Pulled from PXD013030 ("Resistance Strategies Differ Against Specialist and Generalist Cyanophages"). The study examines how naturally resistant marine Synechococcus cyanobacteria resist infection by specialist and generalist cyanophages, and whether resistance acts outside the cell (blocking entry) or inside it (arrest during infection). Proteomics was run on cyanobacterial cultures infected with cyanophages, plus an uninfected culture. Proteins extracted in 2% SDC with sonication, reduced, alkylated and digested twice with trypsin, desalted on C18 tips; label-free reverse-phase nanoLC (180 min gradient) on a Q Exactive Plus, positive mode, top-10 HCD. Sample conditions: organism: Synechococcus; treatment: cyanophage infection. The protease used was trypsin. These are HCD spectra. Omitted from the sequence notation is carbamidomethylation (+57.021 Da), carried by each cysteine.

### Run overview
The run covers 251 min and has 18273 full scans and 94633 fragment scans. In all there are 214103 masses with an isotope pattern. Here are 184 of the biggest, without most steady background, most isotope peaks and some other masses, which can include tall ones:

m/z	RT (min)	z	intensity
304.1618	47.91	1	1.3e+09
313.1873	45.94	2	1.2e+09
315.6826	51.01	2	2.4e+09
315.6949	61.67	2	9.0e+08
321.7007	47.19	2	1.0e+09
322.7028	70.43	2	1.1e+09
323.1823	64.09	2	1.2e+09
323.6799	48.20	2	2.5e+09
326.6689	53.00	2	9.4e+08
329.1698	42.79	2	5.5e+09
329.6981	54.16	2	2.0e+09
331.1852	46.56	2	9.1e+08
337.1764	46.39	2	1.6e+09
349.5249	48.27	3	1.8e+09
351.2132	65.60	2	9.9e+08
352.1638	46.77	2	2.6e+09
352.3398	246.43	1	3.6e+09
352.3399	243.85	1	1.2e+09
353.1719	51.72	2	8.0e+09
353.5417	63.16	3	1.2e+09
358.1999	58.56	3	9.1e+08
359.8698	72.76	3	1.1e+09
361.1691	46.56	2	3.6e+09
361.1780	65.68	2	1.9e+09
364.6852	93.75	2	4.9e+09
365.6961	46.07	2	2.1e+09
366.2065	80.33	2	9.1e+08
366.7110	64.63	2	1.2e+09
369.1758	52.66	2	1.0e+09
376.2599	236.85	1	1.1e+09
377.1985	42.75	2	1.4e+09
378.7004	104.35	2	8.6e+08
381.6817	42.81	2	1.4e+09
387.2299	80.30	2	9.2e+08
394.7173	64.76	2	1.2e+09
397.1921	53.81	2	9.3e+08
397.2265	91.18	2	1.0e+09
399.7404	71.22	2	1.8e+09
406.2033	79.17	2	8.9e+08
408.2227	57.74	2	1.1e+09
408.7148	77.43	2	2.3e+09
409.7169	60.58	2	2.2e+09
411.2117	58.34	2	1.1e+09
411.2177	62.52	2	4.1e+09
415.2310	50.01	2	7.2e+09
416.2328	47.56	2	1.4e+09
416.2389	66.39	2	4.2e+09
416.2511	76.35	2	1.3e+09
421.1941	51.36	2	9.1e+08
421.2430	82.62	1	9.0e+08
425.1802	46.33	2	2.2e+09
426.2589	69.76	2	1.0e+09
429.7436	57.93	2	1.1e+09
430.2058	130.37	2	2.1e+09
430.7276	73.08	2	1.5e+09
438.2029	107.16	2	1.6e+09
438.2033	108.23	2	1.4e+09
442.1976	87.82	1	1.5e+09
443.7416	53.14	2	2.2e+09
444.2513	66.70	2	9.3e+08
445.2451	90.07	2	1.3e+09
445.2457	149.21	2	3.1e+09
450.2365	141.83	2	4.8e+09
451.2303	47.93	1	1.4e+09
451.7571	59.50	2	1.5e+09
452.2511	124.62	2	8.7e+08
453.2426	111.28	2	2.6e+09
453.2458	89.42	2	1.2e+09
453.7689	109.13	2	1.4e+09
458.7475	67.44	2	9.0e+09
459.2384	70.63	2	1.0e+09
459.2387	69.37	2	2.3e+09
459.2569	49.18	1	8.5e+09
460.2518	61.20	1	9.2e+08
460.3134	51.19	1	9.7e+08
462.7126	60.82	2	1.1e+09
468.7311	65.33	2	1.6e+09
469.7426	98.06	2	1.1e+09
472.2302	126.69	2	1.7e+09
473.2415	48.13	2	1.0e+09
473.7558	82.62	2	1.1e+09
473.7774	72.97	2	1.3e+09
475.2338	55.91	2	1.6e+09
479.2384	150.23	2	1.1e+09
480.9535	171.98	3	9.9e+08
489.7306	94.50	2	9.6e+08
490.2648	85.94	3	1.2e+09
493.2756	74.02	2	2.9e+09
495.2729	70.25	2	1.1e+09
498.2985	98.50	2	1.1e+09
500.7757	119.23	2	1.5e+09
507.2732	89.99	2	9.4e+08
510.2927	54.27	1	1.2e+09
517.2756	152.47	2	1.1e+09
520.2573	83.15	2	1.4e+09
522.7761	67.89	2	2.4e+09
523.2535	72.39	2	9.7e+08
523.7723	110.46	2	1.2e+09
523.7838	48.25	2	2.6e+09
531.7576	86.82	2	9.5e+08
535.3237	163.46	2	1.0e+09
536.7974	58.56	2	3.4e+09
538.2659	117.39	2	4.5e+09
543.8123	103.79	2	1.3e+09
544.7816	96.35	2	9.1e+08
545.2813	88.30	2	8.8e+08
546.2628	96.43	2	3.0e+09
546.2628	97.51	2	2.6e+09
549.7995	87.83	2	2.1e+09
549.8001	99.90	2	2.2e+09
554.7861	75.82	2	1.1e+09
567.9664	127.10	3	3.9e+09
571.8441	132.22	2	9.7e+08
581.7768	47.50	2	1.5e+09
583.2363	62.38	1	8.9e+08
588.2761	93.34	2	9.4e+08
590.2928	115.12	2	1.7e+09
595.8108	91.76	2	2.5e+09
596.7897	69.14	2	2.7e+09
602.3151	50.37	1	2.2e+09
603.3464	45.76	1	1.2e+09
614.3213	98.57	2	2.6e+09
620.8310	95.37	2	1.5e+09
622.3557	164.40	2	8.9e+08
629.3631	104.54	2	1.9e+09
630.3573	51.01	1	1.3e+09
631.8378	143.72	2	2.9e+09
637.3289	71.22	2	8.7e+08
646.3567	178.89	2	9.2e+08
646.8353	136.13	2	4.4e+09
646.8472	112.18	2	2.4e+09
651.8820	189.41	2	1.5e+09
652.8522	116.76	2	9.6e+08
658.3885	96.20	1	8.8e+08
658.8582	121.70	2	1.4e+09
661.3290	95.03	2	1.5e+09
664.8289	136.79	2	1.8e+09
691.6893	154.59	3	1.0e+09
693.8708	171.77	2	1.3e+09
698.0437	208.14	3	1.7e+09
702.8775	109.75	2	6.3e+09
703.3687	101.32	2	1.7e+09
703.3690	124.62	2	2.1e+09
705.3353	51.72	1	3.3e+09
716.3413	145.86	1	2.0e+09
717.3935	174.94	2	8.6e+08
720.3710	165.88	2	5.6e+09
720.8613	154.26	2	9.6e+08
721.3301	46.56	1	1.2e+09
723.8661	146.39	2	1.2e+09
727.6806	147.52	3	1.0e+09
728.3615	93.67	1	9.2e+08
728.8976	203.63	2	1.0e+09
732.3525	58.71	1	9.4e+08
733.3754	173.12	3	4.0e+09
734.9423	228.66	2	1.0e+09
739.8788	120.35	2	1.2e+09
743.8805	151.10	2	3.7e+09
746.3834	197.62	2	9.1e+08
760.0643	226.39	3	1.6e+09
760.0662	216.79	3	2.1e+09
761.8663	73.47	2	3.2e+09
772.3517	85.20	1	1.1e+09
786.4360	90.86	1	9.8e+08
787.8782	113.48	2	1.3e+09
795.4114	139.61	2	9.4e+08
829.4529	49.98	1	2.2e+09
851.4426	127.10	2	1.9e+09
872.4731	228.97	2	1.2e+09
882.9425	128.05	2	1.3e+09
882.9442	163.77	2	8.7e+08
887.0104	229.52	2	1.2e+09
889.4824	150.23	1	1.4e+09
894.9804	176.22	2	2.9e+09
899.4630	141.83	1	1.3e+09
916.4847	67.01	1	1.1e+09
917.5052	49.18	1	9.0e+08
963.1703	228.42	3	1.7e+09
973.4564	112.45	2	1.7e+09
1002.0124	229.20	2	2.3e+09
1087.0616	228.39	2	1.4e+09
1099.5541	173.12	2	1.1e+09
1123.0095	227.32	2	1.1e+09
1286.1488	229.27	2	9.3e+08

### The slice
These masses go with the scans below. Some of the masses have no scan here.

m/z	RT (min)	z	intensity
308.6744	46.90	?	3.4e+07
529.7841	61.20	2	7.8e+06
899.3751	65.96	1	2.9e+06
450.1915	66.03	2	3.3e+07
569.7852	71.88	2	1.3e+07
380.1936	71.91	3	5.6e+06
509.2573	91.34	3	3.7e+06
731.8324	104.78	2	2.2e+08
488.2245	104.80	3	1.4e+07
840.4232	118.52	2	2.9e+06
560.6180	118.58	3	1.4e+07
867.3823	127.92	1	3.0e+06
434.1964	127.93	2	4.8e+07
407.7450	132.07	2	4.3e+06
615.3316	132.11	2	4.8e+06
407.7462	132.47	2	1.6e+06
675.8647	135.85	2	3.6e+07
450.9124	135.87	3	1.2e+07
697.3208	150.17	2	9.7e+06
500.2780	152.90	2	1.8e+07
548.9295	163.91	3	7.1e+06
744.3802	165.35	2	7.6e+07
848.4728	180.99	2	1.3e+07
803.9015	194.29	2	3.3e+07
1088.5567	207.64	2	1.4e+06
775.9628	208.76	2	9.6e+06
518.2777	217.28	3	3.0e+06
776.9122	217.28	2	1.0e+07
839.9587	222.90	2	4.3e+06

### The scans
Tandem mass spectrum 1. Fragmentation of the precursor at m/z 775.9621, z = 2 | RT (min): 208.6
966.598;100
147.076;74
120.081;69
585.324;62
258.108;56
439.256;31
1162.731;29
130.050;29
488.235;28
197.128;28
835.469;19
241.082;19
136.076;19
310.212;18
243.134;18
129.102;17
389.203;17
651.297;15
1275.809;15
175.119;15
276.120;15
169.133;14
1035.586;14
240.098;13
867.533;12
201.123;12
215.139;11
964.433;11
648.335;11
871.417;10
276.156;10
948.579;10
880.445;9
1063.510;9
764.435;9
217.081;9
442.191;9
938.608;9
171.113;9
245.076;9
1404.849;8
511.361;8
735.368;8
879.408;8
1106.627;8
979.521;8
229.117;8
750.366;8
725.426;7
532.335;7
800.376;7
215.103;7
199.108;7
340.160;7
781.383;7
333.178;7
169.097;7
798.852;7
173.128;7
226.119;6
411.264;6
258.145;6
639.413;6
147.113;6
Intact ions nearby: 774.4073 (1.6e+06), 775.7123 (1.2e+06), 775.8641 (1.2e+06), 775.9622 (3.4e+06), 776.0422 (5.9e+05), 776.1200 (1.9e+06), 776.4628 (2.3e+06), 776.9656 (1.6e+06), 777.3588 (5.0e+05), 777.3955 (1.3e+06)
Peaks accounted for:
- 130.050: y1-NH3
- 147.076: y1
- 169.133: internal VP-CO
- 171.113: internal IG
- 197.128: internal VP
- 201.123: internal DL-CO
- 215.139: internal LE-CO
- 229.117: internal DL
- 243.134: internal LE
- 258.108: y2-H2O
- 276.120: y2
- 310.212: internal LVP
- 389.203: y3
- 439.256: internal PVLE
- 511.361: b5
- 532.335: b10 2+
- 585.324: y5
- 639.413: b6
- 867.533: b8
- 938.608: a9
- 948.579: b9-H2O
- 966.598: b9
- 1162.731: b11
- 1275.809: b12
- 1404.849: b13
Putative IDs: {"KIGLVQDLVPVLEQ": "firm"}

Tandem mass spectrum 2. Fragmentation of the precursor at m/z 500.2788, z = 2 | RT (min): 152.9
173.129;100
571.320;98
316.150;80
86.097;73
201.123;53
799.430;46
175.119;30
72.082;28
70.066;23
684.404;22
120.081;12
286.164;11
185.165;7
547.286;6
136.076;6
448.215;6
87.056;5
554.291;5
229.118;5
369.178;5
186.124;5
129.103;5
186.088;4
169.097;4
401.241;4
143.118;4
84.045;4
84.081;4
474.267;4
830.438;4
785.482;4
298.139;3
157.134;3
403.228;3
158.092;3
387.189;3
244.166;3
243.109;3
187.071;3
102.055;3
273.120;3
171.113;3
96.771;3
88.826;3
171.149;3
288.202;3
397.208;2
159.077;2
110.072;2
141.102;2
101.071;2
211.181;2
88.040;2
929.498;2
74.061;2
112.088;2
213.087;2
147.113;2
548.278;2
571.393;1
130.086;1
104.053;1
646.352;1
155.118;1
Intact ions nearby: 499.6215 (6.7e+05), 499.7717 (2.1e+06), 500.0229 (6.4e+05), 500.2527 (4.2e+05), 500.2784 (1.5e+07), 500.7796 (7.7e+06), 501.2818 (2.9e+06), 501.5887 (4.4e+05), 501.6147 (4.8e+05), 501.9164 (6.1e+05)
Peaks accounted for:
- 70.066: imm. P
- 86.097: imm. L/I
- 88.040: imm. D
- 112.088: imm. R-NH3
- 141.102: internal PA-CO
- 158.092: y1-NH3
- 169.097: internal PA
- 173.129: a2
- 175.119: y1
- 201.123: b2
- 229.118: internal LD
- 273.120: y2-NH3
- 286.164: y5 2+
- 298.139: b3-H2O
- 316.150: b3
- 397.208: internal DLPA
- 403.228: y3
- 474.267: y4
- 554.291: y5-NH3
- 571.320: y5
- 684.404: y6
- 799.430: y7
Putative IDs: {"SLDLPALDR": "firm"}

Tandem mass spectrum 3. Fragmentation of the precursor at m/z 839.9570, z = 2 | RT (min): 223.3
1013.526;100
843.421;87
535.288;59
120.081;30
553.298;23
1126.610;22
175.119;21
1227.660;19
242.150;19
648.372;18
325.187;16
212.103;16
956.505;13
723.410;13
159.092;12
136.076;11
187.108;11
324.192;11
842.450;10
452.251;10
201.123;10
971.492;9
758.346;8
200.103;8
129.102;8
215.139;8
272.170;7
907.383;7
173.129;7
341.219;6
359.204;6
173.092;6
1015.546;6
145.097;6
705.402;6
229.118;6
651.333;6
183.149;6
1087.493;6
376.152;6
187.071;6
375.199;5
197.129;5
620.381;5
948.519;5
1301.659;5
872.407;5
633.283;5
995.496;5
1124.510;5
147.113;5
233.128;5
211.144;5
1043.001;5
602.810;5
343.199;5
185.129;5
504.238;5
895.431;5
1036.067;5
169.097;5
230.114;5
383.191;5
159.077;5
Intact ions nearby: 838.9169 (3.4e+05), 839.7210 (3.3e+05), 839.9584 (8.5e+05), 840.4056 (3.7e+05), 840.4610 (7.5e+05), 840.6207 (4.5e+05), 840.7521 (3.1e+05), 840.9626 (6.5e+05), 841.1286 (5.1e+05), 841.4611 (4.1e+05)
Peaks accounted for:
- 175.119: y1
- 183.149: internal LP-CO
- 197.129: internal TI-H2O
- 211.144: internal LP
- 212.103: internal QT-H2O
- 215.139: internal TI
- 230.114: internal QT
- 242.150: internal LQ
- 324.192: b3
- 325.187: internal LQT-H2O
- 341.219: internal VLQ
- 343.199: internal LQT
- 375.199: y3
- 452.251: b4
- 504.238: y4
- 535.288: b5-H2O
- 553.298: b5
- 633.283: y5
- 648.372: b6-H2O
- 723.410: b7
- 843.421: y7
- 956.505: y8
- 1013.526: y9
- 1126.610: y10
- 1227.660: y11
Putative IDs: {"(-17.03)-QVLQTIGLPLEEAER": "firm"}

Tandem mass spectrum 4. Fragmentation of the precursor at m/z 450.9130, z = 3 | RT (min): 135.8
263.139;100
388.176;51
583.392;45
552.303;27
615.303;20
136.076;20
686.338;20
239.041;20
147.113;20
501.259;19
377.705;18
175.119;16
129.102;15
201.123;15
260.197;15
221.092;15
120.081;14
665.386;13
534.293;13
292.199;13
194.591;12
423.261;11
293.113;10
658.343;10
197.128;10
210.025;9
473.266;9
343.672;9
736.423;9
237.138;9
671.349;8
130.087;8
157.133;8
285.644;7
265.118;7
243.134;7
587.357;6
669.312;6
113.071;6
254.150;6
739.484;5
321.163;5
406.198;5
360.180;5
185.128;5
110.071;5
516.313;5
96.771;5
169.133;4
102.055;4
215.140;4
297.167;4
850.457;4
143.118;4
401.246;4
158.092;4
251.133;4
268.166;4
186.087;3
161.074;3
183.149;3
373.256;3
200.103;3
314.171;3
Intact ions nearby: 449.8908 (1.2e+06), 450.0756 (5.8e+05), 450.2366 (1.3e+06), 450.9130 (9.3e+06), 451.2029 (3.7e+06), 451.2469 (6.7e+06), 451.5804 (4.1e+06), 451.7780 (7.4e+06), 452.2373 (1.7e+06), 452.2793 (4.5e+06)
Peaks accounted for:
- 102.055: imm. E
- 129.102: y1-H2O
- 130.087: y1-NH3
- 136.076: imm. Y
- 147.113: y1
- 194.591: b3 2+
- 251.133: b4 2+
- 260.197: y2
- 314.171: internal AIE
- 343.672: b6 2+
- 360.180: a3
- 388.176: b3
- 406.198: internal IEY
- 423.261: y3
- 473.266: a4
- 501.259: b4
- 534.293: y4-H2O
- 552.303: y4
- 615.303: b5
- 658.343: a6
- 665.386: y5
- 669.312: b6-NH3
- 686.338: b6
- 736.423: y6
Putative IDs: {"RACLNAIEYLK": "firm"}

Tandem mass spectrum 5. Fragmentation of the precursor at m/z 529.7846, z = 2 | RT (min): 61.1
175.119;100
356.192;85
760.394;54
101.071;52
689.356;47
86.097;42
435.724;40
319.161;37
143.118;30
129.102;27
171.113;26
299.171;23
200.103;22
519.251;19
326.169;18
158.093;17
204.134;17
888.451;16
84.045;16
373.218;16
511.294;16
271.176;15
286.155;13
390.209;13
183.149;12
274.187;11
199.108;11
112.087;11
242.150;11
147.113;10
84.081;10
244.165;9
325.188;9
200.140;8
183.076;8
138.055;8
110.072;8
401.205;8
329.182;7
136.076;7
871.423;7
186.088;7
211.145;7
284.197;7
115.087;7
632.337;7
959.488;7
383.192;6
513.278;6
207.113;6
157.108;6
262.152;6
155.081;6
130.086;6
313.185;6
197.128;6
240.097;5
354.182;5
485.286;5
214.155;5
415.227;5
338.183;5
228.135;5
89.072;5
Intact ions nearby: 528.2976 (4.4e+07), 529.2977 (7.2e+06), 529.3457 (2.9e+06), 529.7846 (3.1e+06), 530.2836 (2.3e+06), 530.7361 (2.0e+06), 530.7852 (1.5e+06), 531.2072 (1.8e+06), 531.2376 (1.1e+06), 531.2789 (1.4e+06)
Peaks accounted for:
- 84.045: imm. E-H2O
- 86.097: imm. L/I
- 101.071: imm. Q
- 112.087: imm. R-NH3
- 143.118: a2
- 157.108: y1-H2O
- 158.093: y1-NH3
- 171.113: b2
- 175.119: y1
- 200.103: internal AQ
- 242.150: internal AGL
- 262.152: y2
- 271.176: a3
- 299.171: b3
- 390.209: y3
- 435.724: y8-H2O 2+
- 519.251: y4
- 632.337: y5
- 689.356: y6
- 760.394: y7
- 871.423: y8-NH3
- 888.451: y8
- 959.488: y9
Putative IDs: {"VAQAGLEQSR": "firm"}

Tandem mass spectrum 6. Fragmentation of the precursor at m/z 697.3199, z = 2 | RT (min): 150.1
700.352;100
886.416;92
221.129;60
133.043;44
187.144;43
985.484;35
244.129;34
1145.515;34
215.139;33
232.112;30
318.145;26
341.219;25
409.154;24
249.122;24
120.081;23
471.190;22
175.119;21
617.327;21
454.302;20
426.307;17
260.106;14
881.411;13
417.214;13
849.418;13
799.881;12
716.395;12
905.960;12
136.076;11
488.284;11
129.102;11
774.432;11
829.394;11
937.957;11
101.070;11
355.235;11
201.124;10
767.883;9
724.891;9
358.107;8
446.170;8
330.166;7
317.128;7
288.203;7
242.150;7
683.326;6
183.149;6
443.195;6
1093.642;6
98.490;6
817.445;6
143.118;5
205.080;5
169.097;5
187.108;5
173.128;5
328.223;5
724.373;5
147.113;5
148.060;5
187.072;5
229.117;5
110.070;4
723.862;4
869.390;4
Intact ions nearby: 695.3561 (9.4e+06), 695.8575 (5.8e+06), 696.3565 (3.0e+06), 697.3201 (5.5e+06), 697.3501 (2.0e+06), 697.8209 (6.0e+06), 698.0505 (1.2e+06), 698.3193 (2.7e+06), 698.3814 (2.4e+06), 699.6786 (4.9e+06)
Peaks accounted for:
- 101.070: imm. Q
- 120.081: imm. F
- 133.043: imm. C(cam)
- 175.119: y1
- 187.072: internal GE
- 221.129: a2
- 232.112: internal CV-CO
- 249.122: b2
- 260.106: internal CV
- 317.128: internal CVG
- 409.154: b3
- 446.170: internal CVGE
- 683.326: y5-NH3
- 700.352: y5
- 829.394: y6
- 869.390: y7-NH3
- 886.416: y7
- 985.484: y8
- 1145.515: y9
Putative IDs: {"TFCVGEPWNQR": "firm"}

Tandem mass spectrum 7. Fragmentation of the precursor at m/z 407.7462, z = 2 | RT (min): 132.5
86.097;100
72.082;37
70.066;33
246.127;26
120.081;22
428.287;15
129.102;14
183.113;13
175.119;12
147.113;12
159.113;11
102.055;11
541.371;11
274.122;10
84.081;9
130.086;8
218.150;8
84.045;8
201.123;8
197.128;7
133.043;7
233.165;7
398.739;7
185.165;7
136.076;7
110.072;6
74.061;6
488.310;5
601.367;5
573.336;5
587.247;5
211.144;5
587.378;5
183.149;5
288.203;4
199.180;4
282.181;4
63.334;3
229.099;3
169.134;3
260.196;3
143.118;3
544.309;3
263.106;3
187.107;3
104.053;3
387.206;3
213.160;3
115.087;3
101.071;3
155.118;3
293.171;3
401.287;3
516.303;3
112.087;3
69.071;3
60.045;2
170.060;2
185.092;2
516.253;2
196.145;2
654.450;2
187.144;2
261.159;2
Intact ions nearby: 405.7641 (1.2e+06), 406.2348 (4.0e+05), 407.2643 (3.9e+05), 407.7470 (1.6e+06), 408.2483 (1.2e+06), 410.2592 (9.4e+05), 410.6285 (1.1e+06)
Peaks accounted for:
- 70.066: imm. P
- 84.081: imm. K-NH3
- 86.097: imm. L/I
- 129.102: y1-H2O
- 130.086: y1-NH3
- 133.043: a1
- 147.113: y1
- 183.149: internal LP-CO
- 201.123: y2-NH3
- 211.144: internal LP
- 218.150: y2
- 246.127: a2
- 274.122: b2
- 282.181: internal PLA
- 387.206: b3
- 398.739: prec-H2O 2+
- 428.287: y4
- 541.371: y5
- 654.450: y6
Putative IDs: {"CLLPLAK": "good"}

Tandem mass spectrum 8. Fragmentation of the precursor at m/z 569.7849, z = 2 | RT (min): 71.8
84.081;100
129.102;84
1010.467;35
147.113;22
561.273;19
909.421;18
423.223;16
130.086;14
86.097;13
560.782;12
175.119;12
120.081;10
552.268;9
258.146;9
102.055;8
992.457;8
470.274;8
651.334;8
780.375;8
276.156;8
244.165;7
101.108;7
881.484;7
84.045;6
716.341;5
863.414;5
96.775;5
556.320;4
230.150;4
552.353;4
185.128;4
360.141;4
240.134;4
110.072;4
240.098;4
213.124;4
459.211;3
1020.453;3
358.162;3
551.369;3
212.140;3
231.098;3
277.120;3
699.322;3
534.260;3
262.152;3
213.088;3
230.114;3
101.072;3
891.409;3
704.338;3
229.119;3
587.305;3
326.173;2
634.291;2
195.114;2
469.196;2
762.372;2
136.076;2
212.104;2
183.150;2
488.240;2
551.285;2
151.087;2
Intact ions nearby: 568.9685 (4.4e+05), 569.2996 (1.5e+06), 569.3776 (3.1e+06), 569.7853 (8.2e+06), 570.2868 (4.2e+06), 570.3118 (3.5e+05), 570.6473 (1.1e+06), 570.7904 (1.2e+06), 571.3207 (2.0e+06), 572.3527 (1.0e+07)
Peaks accounted for:
- 84.045: imm. E-H2O
- 84.081: imm. K-NH3
- 101.108: a1
- 102.055: imm. E
- 120.081: imm. F
- 129.102: y1-H2O
- 130.086: y1-NH3
- 147.113: y1
- 212.140: b2-H2O
- 213.088: internal TE-H2O
- 213.124: b2-NH3
- 229.119: internal EV
- 230.150: b2
- 231.098: internal TE
- 258.146: y2-H2O
- 276.156: y2
- 277.120: internal EF
- 326.173: y5 2+
- 358.162: internal EEV
- 360.141: internal TEE
- 423.223: y3
- 459.211: internal TEEV
- 488.240: b4
- 534.260: y4-H2O
- 552.268: y4
- 560.782: prec-H2O 2+
- 561.273: prec-NH3 2+
- 587.305: b5
- 651.334: y5
- 699.322: b6-NH3
- 716.341: b6
- 762.372: y6-H2O
- 780.375: y6
- 863.414: b7
- 891.409: y7-H2O
- 909.421: y7
- 992.457: b8
- 1010.467: y8
Putative IDs: {"KTEEVEFEK": "firm"}

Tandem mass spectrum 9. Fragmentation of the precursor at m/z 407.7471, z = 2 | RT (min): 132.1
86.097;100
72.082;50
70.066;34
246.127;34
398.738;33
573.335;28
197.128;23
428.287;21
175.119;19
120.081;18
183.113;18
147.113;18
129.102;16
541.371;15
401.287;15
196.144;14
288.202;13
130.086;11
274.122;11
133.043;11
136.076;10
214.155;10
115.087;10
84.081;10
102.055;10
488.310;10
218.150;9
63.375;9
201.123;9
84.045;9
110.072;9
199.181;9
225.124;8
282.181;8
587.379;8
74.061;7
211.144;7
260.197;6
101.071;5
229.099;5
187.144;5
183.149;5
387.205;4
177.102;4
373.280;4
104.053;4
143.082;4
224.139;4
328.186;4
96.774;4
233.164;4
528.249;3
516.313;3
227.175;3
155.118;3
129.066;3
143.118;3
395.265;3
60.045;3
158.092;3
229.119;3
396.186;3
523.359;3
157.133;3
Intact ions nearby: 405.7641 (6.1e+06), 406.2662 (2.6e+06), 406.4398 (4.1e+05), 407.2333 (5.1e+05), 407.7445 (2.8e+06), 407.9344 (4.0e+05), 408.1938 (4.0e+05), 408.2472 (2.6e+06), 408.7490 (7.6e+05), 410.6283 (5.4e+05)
The same precursor as scan 7 and at about the same time. The peaks in common include scan 7's b2, b3, y1, y2, y4 and y5.
Peaks accounted for:
- 70.066: imm. P
- 84.081: imm. K-NH3
- 86.097: imm. L/I
- 129.102: y1-H2O
- 130.086: y1-NH3
- 133.043: a1
- 147.113: y1
- 183.149: internal LP-CO
- 199.181: internal LL-CO
- 201.123: y2-NH3
- 211.144: internal LP
- 218.150: y2
- 227.175: internal LL
- 246.127: a2
- 274.122: b2
- 282.181: internal PLA
- 387.205: b3
- 395.265: internal LPLA
- 398.738: prec-H2O 2+
- 428.287: y4
- 541.371: y5
Putative IDs: {"CLLPLAK": "fair"}

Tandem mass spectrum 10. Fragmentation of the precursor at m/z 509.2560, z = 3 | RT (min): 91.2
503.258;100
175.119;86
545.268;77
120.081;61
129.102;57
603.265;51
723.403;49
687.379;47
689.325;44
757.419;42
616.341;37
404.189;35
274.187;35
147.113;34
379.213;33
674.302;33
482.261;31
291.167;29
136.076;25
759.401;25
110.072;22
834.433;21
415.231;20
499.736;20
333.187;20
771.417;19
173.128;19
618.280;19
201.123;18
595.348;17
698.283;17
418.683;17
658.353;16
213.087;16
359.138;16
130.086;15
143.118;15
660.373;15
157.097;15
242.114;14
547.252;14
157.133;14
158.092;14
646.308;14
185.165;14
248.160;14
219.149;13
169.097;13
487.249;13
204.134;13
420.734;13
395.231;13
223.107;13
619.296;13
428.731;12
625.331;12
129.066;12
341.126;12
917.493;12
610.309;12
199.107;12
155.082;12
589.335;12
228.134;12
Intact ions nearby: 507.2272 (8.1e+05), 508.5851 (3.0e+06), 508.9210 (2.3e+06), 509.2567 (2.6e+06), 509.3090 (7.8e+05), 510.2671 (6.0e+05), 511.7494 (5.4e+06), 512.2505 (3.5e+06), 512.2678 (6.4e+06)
Peaks accounted for:
- 120.081: imm. F
- 129.102: y1-H2O
- 130.086: y1-NH3
- 147.113: y1
- 248.160: y2
- 395.231: y3
- 482.261: y4
- 595.348: y5
- 603.265: b7
- 646.308: a8
- 674.302: b8
- 723.403: y7
- 834.433: y8-NH3
Putative IDs: {"RSGMGGGAQGALSFTK as its M+1 isotope": "fair", "RSGMGGGAQ(+0.98)GALSFTK": "speculative"}

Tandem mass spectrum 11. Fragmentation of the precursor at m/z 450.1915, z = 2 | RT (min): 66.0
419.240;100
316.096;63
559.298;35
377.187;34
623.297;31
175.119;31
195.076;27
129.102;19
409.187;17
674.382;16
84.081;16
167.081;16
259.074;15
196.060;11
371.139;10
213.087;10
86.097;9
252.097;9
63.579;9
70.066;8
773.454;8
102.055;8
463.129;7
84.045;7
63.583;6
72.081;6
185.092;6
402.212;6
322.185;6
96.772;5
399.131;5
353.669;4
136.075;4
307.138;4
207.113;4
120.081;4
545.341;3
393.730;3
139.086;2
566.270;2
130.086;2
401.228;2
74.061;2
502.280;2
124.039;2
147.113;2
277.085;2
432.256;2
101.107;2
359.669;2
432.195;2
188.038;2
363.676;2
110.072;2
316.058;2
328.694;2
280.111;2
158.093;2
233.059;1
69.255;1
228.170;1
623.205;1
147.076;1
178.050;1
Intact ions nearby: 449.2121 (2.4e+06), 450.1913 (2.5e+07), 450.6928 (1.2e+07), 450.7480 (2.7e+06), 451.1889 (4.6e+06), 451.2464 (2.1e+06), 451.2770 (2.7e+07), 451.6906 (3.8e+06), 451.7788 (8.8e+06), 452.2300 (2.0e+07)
Peaks accounted for:
- 70.066: imm. P
- 84.045: imm. E-H2O
- 102.055: a1
- 120.081: imm. F
- 158.093: y1-NH3
- 175.119: y1
- 213.087: b2-CH4SO
- 259.074: b2-H2O
- 277.085: b2
- 316.096: b3-H2O
- 322.185: y2
- 401.228: y3-H2O
- 402.212: y3-NH3
- 419.240: y3
- 463.129: b4-H2O
- 502.280: y4-CH4SO
- 559.298: y5-CH4SO
- 566.270: y4
- 623.297: y5
Putative IDs: {"EM(+15.99)GM(+15.99)PFR": "firm"}

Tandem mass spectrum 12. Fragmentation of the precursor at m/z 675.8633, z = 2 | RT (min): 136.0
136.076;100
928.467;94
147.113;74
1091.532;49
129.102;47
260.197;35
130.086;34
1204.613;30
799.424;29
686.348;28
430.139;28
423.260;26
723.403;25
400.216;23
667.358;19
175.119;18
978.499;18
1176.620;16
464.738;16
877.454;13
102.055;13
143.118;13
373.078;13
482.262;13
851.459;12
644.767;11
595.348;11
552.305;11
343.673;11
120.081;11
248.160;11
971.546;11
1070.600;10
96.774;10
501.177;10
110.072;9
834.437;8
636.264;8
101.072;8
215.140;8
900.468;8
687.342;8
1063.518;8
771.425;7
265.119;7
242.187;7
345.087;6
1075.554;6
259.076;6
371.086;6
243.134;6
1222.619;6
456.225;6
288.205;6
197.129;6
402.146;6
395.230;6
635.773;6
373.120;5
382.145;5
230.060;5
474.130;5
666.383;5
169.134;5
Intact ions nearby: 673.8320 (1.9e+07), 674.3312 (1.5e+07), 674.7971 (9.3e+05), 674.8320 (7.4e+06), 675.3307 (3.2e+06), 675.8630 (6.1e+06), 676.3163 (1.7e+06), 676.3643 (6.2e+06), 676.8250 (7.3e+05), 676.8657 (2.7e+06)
Same neutral mass as scan 4, in a different charge state and at about the same time. Shared peaks include scan 4's b6 2+, y1, y2, y3 and y4.
Peaks accounted for:
- 102.055: imm. E
- 129.102: y1-H2O
- 130.086: y1-NH3
- 136.076: imm. Y
- 147.113: y1
- 215.140: internal IE-CO
- 242.187: y2-H2O
- 243.134: internal IE
- 260.197: y2
- 343.673: b6 2+
- 400.216: b7 2+
- 423.260: y3
- 456.225: b8-NH3 2+
- 464.738: b8 2+
- 552.305: y4
- 771.425: a7
- 799.424: b7
- 900.468: a8
- 928.467: b8
- 1091.532: b9
- 1176.620: a10
- 1204.613: b10
Putative IDs: {"RACLNAIEYLK": "firm"}

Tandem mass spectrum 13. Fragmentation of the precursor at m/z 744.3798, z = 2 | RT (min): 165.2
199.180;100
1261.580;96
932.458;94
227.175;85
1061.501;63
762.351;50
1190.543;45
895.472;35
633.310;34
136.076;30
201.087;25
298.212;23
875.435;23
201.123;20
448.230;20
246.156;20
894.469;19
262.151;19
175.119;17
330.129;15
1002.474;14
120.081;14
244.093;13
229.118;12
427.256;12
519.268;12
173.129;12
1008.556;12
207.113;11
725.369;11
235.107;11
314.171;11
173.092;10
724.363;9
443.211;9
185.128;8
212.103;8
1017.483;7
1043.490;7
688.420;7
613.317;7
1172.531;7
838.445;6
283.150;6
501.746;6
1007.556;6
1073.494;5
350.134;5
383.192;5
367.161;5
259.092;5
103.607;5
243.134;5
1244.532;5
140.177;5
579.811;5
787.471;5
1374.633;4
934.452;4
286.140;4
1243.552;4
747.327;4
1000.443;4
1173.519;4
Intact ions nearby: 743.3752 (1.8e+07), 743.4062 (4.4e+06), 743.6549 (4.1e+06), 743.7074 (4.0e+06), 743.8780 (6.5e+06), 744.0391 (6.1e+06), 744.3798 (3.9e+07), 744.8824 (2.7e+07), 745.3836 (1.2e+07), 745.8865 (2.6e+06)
Peaks accounted for:
- 173.092: internal AE-CO
- 175.119: y1
- 185.128: internal LA
- 199.180: a2
- 201.087: internal AE
- 201.123: internal LD-CO
- 227.175: b2
- 229.118: internal LD
- 244.093: internal DQ
- 246.156: y2
- 259.092: internal EE
- 286.140: internal GLD
- 298.212: b3
- 314.171: internal LAE
- 330.129: internal AEE
- 427.256: b4
- 443.211: internal LAEE
- 448.230: y3
- 519.268: y4
- 613.317: b6
- 762.351: y6
- 875.435: y7
- 932.458: y8
- 1043.490: y9-H2O
- 1061.501: y9
- 1172.531: y10-H2O
- 1173.519: y10-NH3
- 1190.543: y10
- 1261.580: y11
Putative IDs: {"LLAEEGLDQAW(+15.99)AR": "fair"}

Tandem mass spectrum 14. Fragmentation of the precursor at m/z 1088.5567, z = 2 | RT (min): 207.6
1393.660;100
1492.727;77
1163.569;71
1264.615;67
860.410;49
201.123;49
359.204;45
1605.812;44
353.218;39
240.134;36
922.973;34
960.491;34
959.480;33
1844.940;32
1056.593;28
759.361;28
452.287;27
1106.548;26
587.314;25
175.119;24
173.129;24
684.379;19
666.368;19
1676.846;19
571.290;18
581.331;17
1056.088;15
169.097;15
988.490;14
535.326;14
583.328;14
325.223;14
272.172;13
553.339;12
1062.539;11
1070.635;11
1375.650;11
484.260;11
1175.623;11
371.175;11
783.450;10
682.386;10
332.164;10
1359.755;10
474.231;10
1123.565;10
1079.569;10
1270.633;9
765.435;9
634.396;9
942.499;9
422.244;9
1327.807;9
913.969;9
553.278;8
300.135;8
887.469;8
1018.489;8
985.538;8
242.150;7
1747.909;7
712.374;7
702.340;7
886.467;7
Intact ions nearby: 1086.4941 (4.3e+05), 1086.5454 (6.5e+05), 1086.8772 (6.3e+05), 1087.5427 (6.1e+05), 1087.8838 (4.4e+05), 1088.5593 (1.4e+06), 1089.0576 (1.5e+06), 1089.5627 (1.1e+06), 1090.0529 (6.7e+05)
Peaks accounted for: none made
Putative IDs: no peptide assigned

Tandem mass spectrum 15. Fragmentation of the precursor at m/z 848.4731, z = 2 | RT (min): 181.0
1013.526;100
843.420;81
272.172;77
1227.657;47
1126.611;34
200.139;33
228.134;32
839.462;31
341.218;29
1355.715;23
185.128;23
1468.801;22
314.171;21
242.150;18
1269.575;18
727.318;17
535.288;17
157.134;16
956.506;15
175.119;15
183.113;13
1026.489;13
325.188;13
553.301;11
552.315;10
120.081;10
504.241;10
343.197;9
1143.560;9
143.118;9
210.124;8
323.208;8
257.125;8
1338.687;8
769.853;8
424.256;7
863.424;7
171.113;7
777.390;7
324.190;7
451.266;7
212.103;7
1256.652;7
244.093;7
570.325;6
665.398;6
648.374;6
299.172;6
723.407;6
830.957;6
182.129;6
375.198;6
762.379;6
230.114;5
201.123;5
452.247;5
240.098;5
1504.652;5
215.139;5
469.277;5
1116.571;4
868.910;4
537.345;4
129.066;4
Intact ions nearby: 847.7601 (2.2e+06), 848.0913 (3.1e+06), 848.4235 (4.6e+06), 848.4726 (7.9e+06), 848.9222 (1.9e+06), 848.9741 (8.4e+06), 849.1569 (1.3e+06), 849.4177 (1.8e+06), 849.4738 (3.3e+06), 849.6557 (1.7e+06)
Compared with scan 3, the neutral mass is about 17.03 Da heavier. Shared peaks include scan 3's y1, y3, y4, y7, y8, y9, y10 and y11. Shifted by that mass: scan 3's b3 to 341.218, b4 to 469.277, b5 to 570.325.
Peaks accounted for:
- 143.118: internal IG-CO
- 171.113: internal IG
- 175.119: y1
- 200.139: a2
- 210.124: b2-H2O
- 212.103: internal QT-H2O
- 215.139: internal TI
- 228.134: b2
- 230.114: internal QT
- 242.150: internal LQ
- 323.208: b3-H2O
- 324.190: b3-NH3
- 325.188: internal LQT-H2O
- 341.218: b3
- 343.197: internal LQT
- 375.198: y3
- 451.266: b4-H2O
- 452.247: b4-NH3
- 469.277: b4
- 504.241: y4
- 552.315: b5-H2O
- 553.301: b5-NH3
- 570.325: b5
- 665.398: b6-H2O
- 723.407: b7-NH3
- 839.462: prec-H2O 2+
- 843.420: y7
- 956.506: y8
- 1013.526: y9
- 1126.611: y10
- 1227.657: y11
- 1338.687: y12-NH3
- 1355.715: y12
- 1468.801: y13
Putative IDs: {"QVLQTIGLPLEEAER": "firm"}

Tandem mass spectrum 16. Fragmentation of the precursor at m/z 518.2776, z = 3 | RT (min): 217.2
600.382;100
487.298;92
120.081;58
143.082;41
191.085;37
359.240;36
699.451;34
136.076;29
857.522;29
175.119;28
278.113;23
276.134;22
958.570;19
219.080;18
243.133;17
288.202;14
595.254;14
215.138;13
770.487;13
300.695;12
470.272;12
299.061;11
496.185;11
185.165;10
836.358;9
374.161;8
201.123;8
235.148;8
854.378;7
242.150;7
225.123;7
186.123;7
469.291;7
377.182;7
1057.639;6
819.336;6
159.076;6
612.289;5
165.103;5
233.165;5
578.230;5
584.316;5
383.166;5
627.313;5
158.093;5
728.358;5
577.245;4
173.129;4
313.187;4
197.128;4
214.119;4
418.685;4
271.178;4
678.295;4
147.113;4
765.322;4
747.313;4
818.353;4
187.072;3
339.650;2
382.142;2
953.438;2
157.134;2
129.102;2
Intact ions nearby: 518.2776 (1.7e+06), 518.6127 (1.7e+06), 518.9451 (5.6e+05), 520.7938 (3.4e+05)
Peaks accounted for:
- 136.076: imm. Y
- 158.093: y1-NH3
- 159.076: internal SA
- 173.129: internal VT-CO
- 175.119: y1
- 186.123: internal NV-CO
- 191.085: a2
- 201.123: internal VT
- 214.119: internal NV
- 219.080: b2
- 242.150: internal IQ
- 271.178: y2-NH3
- 278.113: internal YN
- 288.202: y2
- 300.695: y5 2+
- 313.187: internal IQA
- 359.240: y3
- 377.182: internal YNV
- 382.142: b3
- 469.291: y4-H2O
- 470.272: y4-NH3
- 487.298: y4
- 496.185: b4
- 577.245: b5-H2O
- 578.230: b5-NH3
- 595.254: b5
- 600.382: y5
- 678.295: b6-H2O
- 699.451: y6
- 765.322: b7-H2O
- 770.487: y7
- 836.358: b8-H2O
- 854.378: b8
- 857.522: y8
- 953.438: b9
- 958.570: y9
- 1057.639: y10
Putative IDs: {"SMYNVTSAVIQALR": "firm"}

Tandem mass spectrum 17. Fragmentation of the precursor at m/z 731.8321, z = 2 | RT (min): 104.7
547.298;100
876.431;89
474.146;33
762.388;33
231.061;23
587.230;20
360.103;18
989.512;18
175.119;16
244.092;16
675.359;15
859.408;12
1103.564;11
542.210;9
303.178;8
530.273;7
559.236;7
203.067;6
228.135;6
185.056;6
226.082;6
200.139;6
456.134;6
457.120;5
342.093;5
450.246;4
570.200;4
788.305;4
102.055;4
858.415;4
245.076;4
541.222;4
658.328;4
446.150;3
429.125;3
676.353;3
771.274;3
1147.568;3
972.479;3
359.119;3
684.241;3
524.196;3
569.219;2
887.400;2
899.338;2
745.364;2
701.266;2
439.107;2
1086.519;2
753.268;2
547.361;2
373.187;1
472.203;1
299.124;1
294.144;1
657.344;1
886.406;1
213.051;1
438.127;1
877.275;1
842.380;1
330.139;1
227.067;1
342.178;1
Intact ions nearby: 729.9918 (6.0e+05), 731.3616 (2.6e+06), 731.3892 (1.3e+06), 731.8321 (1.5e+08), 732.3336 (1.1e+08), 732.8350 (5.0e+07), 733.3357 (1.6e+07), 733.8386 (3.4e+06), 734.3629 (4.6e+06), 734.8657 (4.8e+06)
Peaks accounted for:
- 102.055: imm. E
- 175.119: y1
- 200.139: internal NI-CO
- 203.067: a2
- 213.051: b2-H2O
- 226.082: internal EN-H2O
- 227.067: internal DE-H2O
- 228.135: internal NI
- 231.061: b2
- 244.092: internal EN
- 245.076: internal DE
- 303.178: y2
- 330.139: internal NSQ
- 342.093: b3-H2O
- 342.178: internal NIN
- 359.119: internal DEN
- 360.103: b3
- 373.187: y6-NH3 2+
- 446.150: a4
- 450.246: y3
- 456.134: b4-H2O
- 457.120: b4-NH3
- 472.203: internal DENI
- 474.146: b4
- 530.273: y4-NH3
- 547.298: y4
- 559.236: a5
- 569.219: b5-H2O
- 570.200: b5-NH3
- 587.230: b5
- 658.328: y5-NH3
- 675.359: y5
- 684.241: b6-NH3
- 745.364: y6-NH3
- 762.388: y6
- 771.274: b7-NH3
- 788.305: b7
- 858.415: y7-H2O
- 859.408: y7-NH3
- 876.431: y7
- 899.338: b8-NH3
- 989.512: y8
- 1103.564: y9
Putative IDs: {"DDENINSQPFQR": "firm"}

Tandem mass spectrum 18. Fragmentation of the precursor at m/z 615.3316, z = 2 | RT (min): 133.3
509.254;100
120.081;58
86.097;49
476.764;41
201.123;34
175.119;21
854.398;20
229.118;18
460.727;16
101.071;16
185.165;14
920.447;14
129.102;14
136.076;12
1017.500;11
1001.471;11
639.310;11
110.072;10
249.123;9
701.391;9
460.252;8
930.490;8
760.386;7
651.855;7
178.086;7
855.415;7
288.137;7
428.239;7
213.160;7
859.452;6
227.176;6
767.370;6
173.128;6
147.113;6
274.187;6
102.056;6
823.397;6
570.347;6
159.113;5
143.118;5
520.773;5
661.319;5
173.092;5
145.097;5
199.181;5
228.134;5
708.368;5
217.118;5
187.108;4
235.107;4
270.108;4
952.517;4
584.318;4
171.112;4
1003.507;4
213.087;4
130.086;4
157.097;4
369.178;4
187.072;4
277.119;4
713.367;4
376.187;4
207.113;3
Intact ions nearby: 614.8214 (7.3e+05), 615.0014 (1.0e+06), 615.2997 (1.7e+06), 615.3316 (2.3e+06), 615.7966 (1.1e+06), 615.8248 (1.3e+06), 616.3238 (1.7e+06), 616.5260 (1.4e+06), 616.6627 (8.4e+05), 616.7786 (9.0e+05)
Peaks accounted for:
- 86.097: imm. L/I
- 102.056: imm. E
- 136.076: imm. Y
- 175.119: y1
- 185.165: a2
- 213.160: b2
- 460.727: y8 2+
- 509.254: y9 2+
- 708.368: y6
- 823.397: y7
- 920.447: y8
- 1017.500: y9
Putative IDs: {"VIPPDLAYGER": "firm"}

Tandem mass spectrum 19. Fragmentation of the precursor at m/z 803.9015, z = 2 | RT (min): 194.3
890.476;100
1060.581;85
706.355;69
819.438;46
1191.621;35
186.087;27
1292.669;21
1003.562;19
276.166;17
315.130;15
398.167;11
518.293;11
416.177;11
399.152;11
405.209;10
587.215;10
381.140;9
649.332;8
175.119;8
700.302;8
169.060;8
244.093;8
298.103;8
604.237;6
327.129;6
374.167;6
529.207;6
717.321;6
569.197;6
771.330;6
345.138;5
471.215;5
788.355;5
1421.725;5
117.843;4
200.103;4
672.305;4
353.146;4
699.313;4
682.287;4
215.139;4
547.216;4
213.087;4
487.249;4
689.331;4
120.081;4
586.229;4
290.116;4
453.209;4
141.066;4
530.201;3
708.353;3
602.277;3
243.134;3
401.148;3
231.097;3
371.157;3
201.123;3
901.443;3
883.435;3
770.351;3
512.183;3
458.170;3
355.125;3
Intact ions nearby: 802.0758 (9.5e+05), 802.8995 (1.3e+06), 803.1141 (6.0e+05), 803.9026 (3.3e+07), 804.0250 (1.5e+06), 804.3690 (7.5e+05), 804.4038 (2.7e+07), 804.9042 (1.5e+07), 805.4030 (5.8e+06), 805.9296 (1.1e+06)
Peaks accounted for:
- 169.060: b2-NH3
- 175.119: y1
- 186.087: b2
- 213.087: internal ET-H2O
- 215.139: internal IE-CO
- 231.097: internal ET
- 243.134: internal IE
- 244.093: internal NE
- 276.166: y2
- 290.116: internal TMG
- 298.103: b3-NH3
- 315.130: b3
- 327.129: internal NET-H2O
- 345.138: internal NET
- 398.167: b4-H2O
- 399.152: b4-NH3
- 405.209: y3
- 416.177: b4
- 518.293: y4
- 529.207: b5-H2O
- 547.216: b5
- 586.229: b6-H2O
- 587.215: b6-NH3
- 604.237: b6
- 649.332: y5
- 689.331: y6-NH3
- 699.313: b7-H2O
- 700.302: b7-NH3
- 706.355: y6
- 717.321: b7
- 770.351: b8-H2O
- 771.330: b8-NH3
- 788.355: b8
- 819.438: y7
- 883.435: b9-H2O
- 890.476: y8
- 901.443: b9
- 1003.562: y9
- 1060.581: y10
- 1191.621: y11
- 1292.669: y12
Putative IDs: {"ANETMGIALGMIETR": "firm"}

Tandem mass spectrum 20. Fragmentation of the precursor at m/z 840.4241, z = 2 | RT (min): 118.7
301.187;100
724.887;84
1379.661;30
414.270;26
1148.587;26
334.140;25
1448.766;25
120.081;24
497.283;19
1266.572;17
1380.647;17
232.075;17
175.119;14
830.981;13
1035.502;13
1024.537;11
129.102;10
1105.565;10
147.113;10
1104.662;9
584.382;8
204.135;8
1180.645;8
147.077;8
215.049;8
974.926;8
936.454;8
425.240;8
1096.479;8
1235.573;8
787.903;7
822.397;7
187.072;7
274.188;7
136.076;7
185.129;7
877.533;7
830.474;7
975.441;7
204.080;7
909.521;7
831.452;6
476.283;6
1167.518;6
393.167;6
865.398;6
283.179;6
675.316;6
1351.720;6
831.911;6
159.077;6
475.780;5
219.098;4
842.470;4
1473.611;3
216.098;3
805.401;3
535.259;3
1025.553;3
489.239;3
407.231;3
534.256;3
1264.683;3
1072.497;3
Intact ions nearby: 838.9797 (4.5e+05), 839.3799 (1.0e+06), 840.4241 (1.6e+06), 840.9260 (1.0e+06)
Peaks accounted for:
- 129.102: y1-H2O
- 147.113: y1
- 204.080: a2
- 204.135: y2
- 232.075: b2
- 283.179: y3-H2O
- 301.187: y3
- 414.270: y4
- 584.382: y6
- 724.887: y15 2+
- 831.911: prec-NH3 2+
- 877.533: y9
- 1096.479: b11
- 1104.662: y12
- 1167.518: b12
- 1264.683: y13
- 1266.572: b13
- 1351.720: y14
- 1379.661: b14
- 1448.766: y15
Putative IDs: {"ACPSCGGLGHVAVLPGK": "firm"}

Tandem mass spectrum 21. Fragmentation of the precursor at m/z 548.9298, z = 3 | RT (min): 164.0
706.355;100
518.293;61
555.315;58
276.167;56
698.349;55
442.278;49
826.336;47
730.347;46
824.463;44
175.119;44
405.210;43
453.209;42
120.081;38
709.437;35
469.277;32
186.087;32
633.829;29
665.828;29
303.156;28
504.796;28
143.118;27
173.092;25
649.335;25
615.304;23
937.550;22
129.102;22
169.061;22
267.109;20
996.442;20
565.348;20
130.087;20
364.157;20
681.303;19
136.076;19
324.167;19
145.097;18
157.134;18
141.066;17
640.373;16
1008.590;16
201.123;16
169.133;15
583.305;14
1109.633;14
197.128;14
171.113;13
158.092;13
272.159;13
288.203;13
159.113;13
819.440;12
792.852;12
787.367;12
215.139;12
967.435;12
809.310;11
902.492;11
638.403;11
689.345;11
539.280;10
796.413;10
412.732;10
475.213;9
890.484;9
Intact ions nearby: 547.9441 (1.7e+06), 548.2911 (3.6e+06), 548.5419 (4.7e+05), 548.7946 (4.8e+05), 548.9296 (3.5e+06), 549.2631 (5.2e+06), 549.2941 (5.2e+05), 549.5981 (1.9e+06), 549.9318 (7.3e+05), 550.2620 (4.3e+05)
Peaks accounted for: none made
Putative IDs: unidentified

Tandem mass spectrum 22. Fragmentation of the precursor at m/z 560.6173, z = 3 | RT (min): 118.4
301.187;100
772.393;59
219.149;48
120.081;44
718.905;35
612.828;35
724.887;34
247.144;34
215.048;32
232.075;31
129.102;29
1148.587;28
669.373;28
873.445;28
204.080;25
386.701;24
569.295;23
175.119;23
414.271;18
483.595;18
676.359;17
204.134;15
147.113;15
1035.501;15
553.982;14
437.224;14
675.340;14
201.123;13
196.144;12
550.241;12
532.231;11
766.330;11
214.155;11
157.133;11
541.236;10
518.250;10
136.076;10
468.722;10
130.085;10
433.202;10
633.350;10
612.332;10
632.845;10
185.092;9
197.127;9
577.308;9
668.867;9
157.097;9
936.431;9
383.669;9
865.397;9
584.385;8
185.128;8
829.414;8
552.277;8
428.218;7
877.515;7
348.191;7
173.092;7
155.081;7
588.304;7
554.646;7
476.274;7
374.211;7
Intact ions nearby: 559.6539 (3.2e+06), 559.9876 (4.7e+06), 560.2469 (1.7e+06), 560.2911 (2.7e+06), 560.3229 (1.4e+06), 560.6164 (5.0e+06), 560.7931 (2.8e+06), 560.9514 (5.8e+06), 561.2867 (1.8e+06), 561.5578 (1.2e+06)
The same neutral mass as scan 20, in a different charge state and at about the same time. Shared peaks include that scan's b2, y1, y2, y3, y4 and y15 2+.
Peaks accounted for:
- 129.102: y1-H2O
- 130.085: y1-NH3
- 147.113: y1
- 204.080: a2
- 204.134: y2
- 232.075: b2
- 301.187: y3
- 414.271: y4
- 483.595: y15 3+
- 632.845: y13 2+
- 633.350: y13 2+ isotope
- 676.359: y14 2+
- 724.887: y15 2+
Putative IDs: {"ACPSCGGLGHVAVLPGK": "firm"}

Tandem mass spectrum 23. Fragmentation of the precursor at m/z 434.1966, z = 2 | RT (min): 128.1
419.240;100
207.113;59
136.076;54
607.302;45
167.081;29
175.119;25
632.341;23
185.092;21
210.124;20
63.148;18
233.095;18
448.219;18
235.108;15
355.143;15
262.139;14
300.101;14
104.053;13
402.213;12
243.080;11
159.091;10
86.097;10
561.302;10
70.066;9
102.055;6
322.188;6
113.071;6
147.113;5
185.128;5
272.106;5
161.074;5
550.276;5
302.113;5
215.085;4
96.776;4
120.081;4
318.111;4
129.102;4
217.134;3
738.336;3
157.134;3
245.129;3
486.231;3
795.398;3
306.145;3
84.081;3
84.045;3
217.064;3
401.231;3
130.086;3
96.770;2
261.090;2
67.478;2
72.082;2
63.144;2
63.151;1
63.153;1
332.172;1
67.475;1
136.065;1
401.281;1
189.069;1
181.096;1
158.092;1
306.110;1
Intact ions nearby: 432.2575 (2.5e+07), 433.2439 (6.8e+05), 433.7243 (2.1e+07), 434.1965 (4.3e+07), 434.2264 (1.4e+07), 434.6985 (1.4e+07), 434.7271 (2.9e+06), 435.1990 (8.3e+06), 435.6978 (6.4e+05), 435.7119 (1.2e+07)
Compared with scan 11, this peptide measures about 31.99 Da lighter. Recurring here: scan 11's y1, y2 and y3.
Peaks accounted for:
- 70.066: imm. P
- 84.045: imm. E-H2O
- 102.055: a1
- 104.053: imm. M
- 120.081: imm. F
- 158.092: y1-NH3
- 161.074: internal MG-CO
- 175.119: y1
- 189.069: internal MG
- 217.134: internal PF-CO
- 233.095: a2
- 243.080: b2-H2O
- 245.129: internal PF
- 261.090: b2
- 300.101: b3-H2O
- 318.111: b3
- 322.188: y2
- 401.231: y3-H2O
- 402.213: y3-NH3
- 419.240: y3
- 550.276: y4
- 607.302: y5
- 738.336: y6
Putative IDs: {"EMGMPFR": "firm"}

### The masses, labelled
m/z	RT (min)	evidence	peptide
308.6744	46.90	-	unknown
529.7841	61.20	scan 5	VAQAGLEQSR
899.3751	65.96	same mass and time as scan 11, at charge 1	EM(+15.99)GM(+15.99)PFR
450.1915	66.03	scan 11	EM(+15.99)GM(+15.99)PFR
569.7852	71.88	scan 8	KTEEVEFEK
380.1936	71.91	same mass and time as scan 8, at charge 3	KTEEVEFEK
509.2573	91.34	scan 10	RSGMGGGAQGALSFTK as its M+1 isotope (uncertain)
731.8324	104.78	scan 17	DDENINSQPFQR
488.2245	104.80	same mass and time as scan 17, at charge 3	DDENINSQPFQR
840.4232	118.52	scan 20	ACPSCGGLGHVAVLPGK
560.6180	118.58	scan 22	ACPSCGGLGHVAVLPGK
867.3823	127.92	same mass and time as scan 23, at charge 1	EMGMPFR
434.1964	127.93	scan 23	EMGMPFR
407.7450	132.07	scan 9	CLLPLAK (uncertain)
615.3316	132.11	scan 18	VIPPDLAYGER
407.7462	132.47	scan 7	CLLPLAK
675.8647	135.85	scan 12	RACLNAIEYLK
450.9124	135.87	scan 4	RACLNAIEYLK
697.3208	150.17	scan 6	TFCVGEPWNQR
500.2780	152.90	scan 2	SLDLPALDR
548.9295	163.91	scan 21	unknown
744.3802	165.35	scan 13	LLAEEGLDQAW(+15.99)AR (uncertain)
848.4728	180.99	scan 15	QVLQTIGLPLEEAER
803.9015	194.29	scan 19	ANETMGIALGMIETR
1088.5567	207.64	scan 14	unknown
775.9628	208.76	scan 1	KIGLVQDLVPVLEQ
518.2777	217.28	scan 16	SMYNVTSAVIQALR
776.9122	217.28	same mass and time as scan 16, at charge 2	SMYNVTSAVIQALR
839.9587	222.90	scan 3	(-17.03)-QVLQTIGLPLEEAER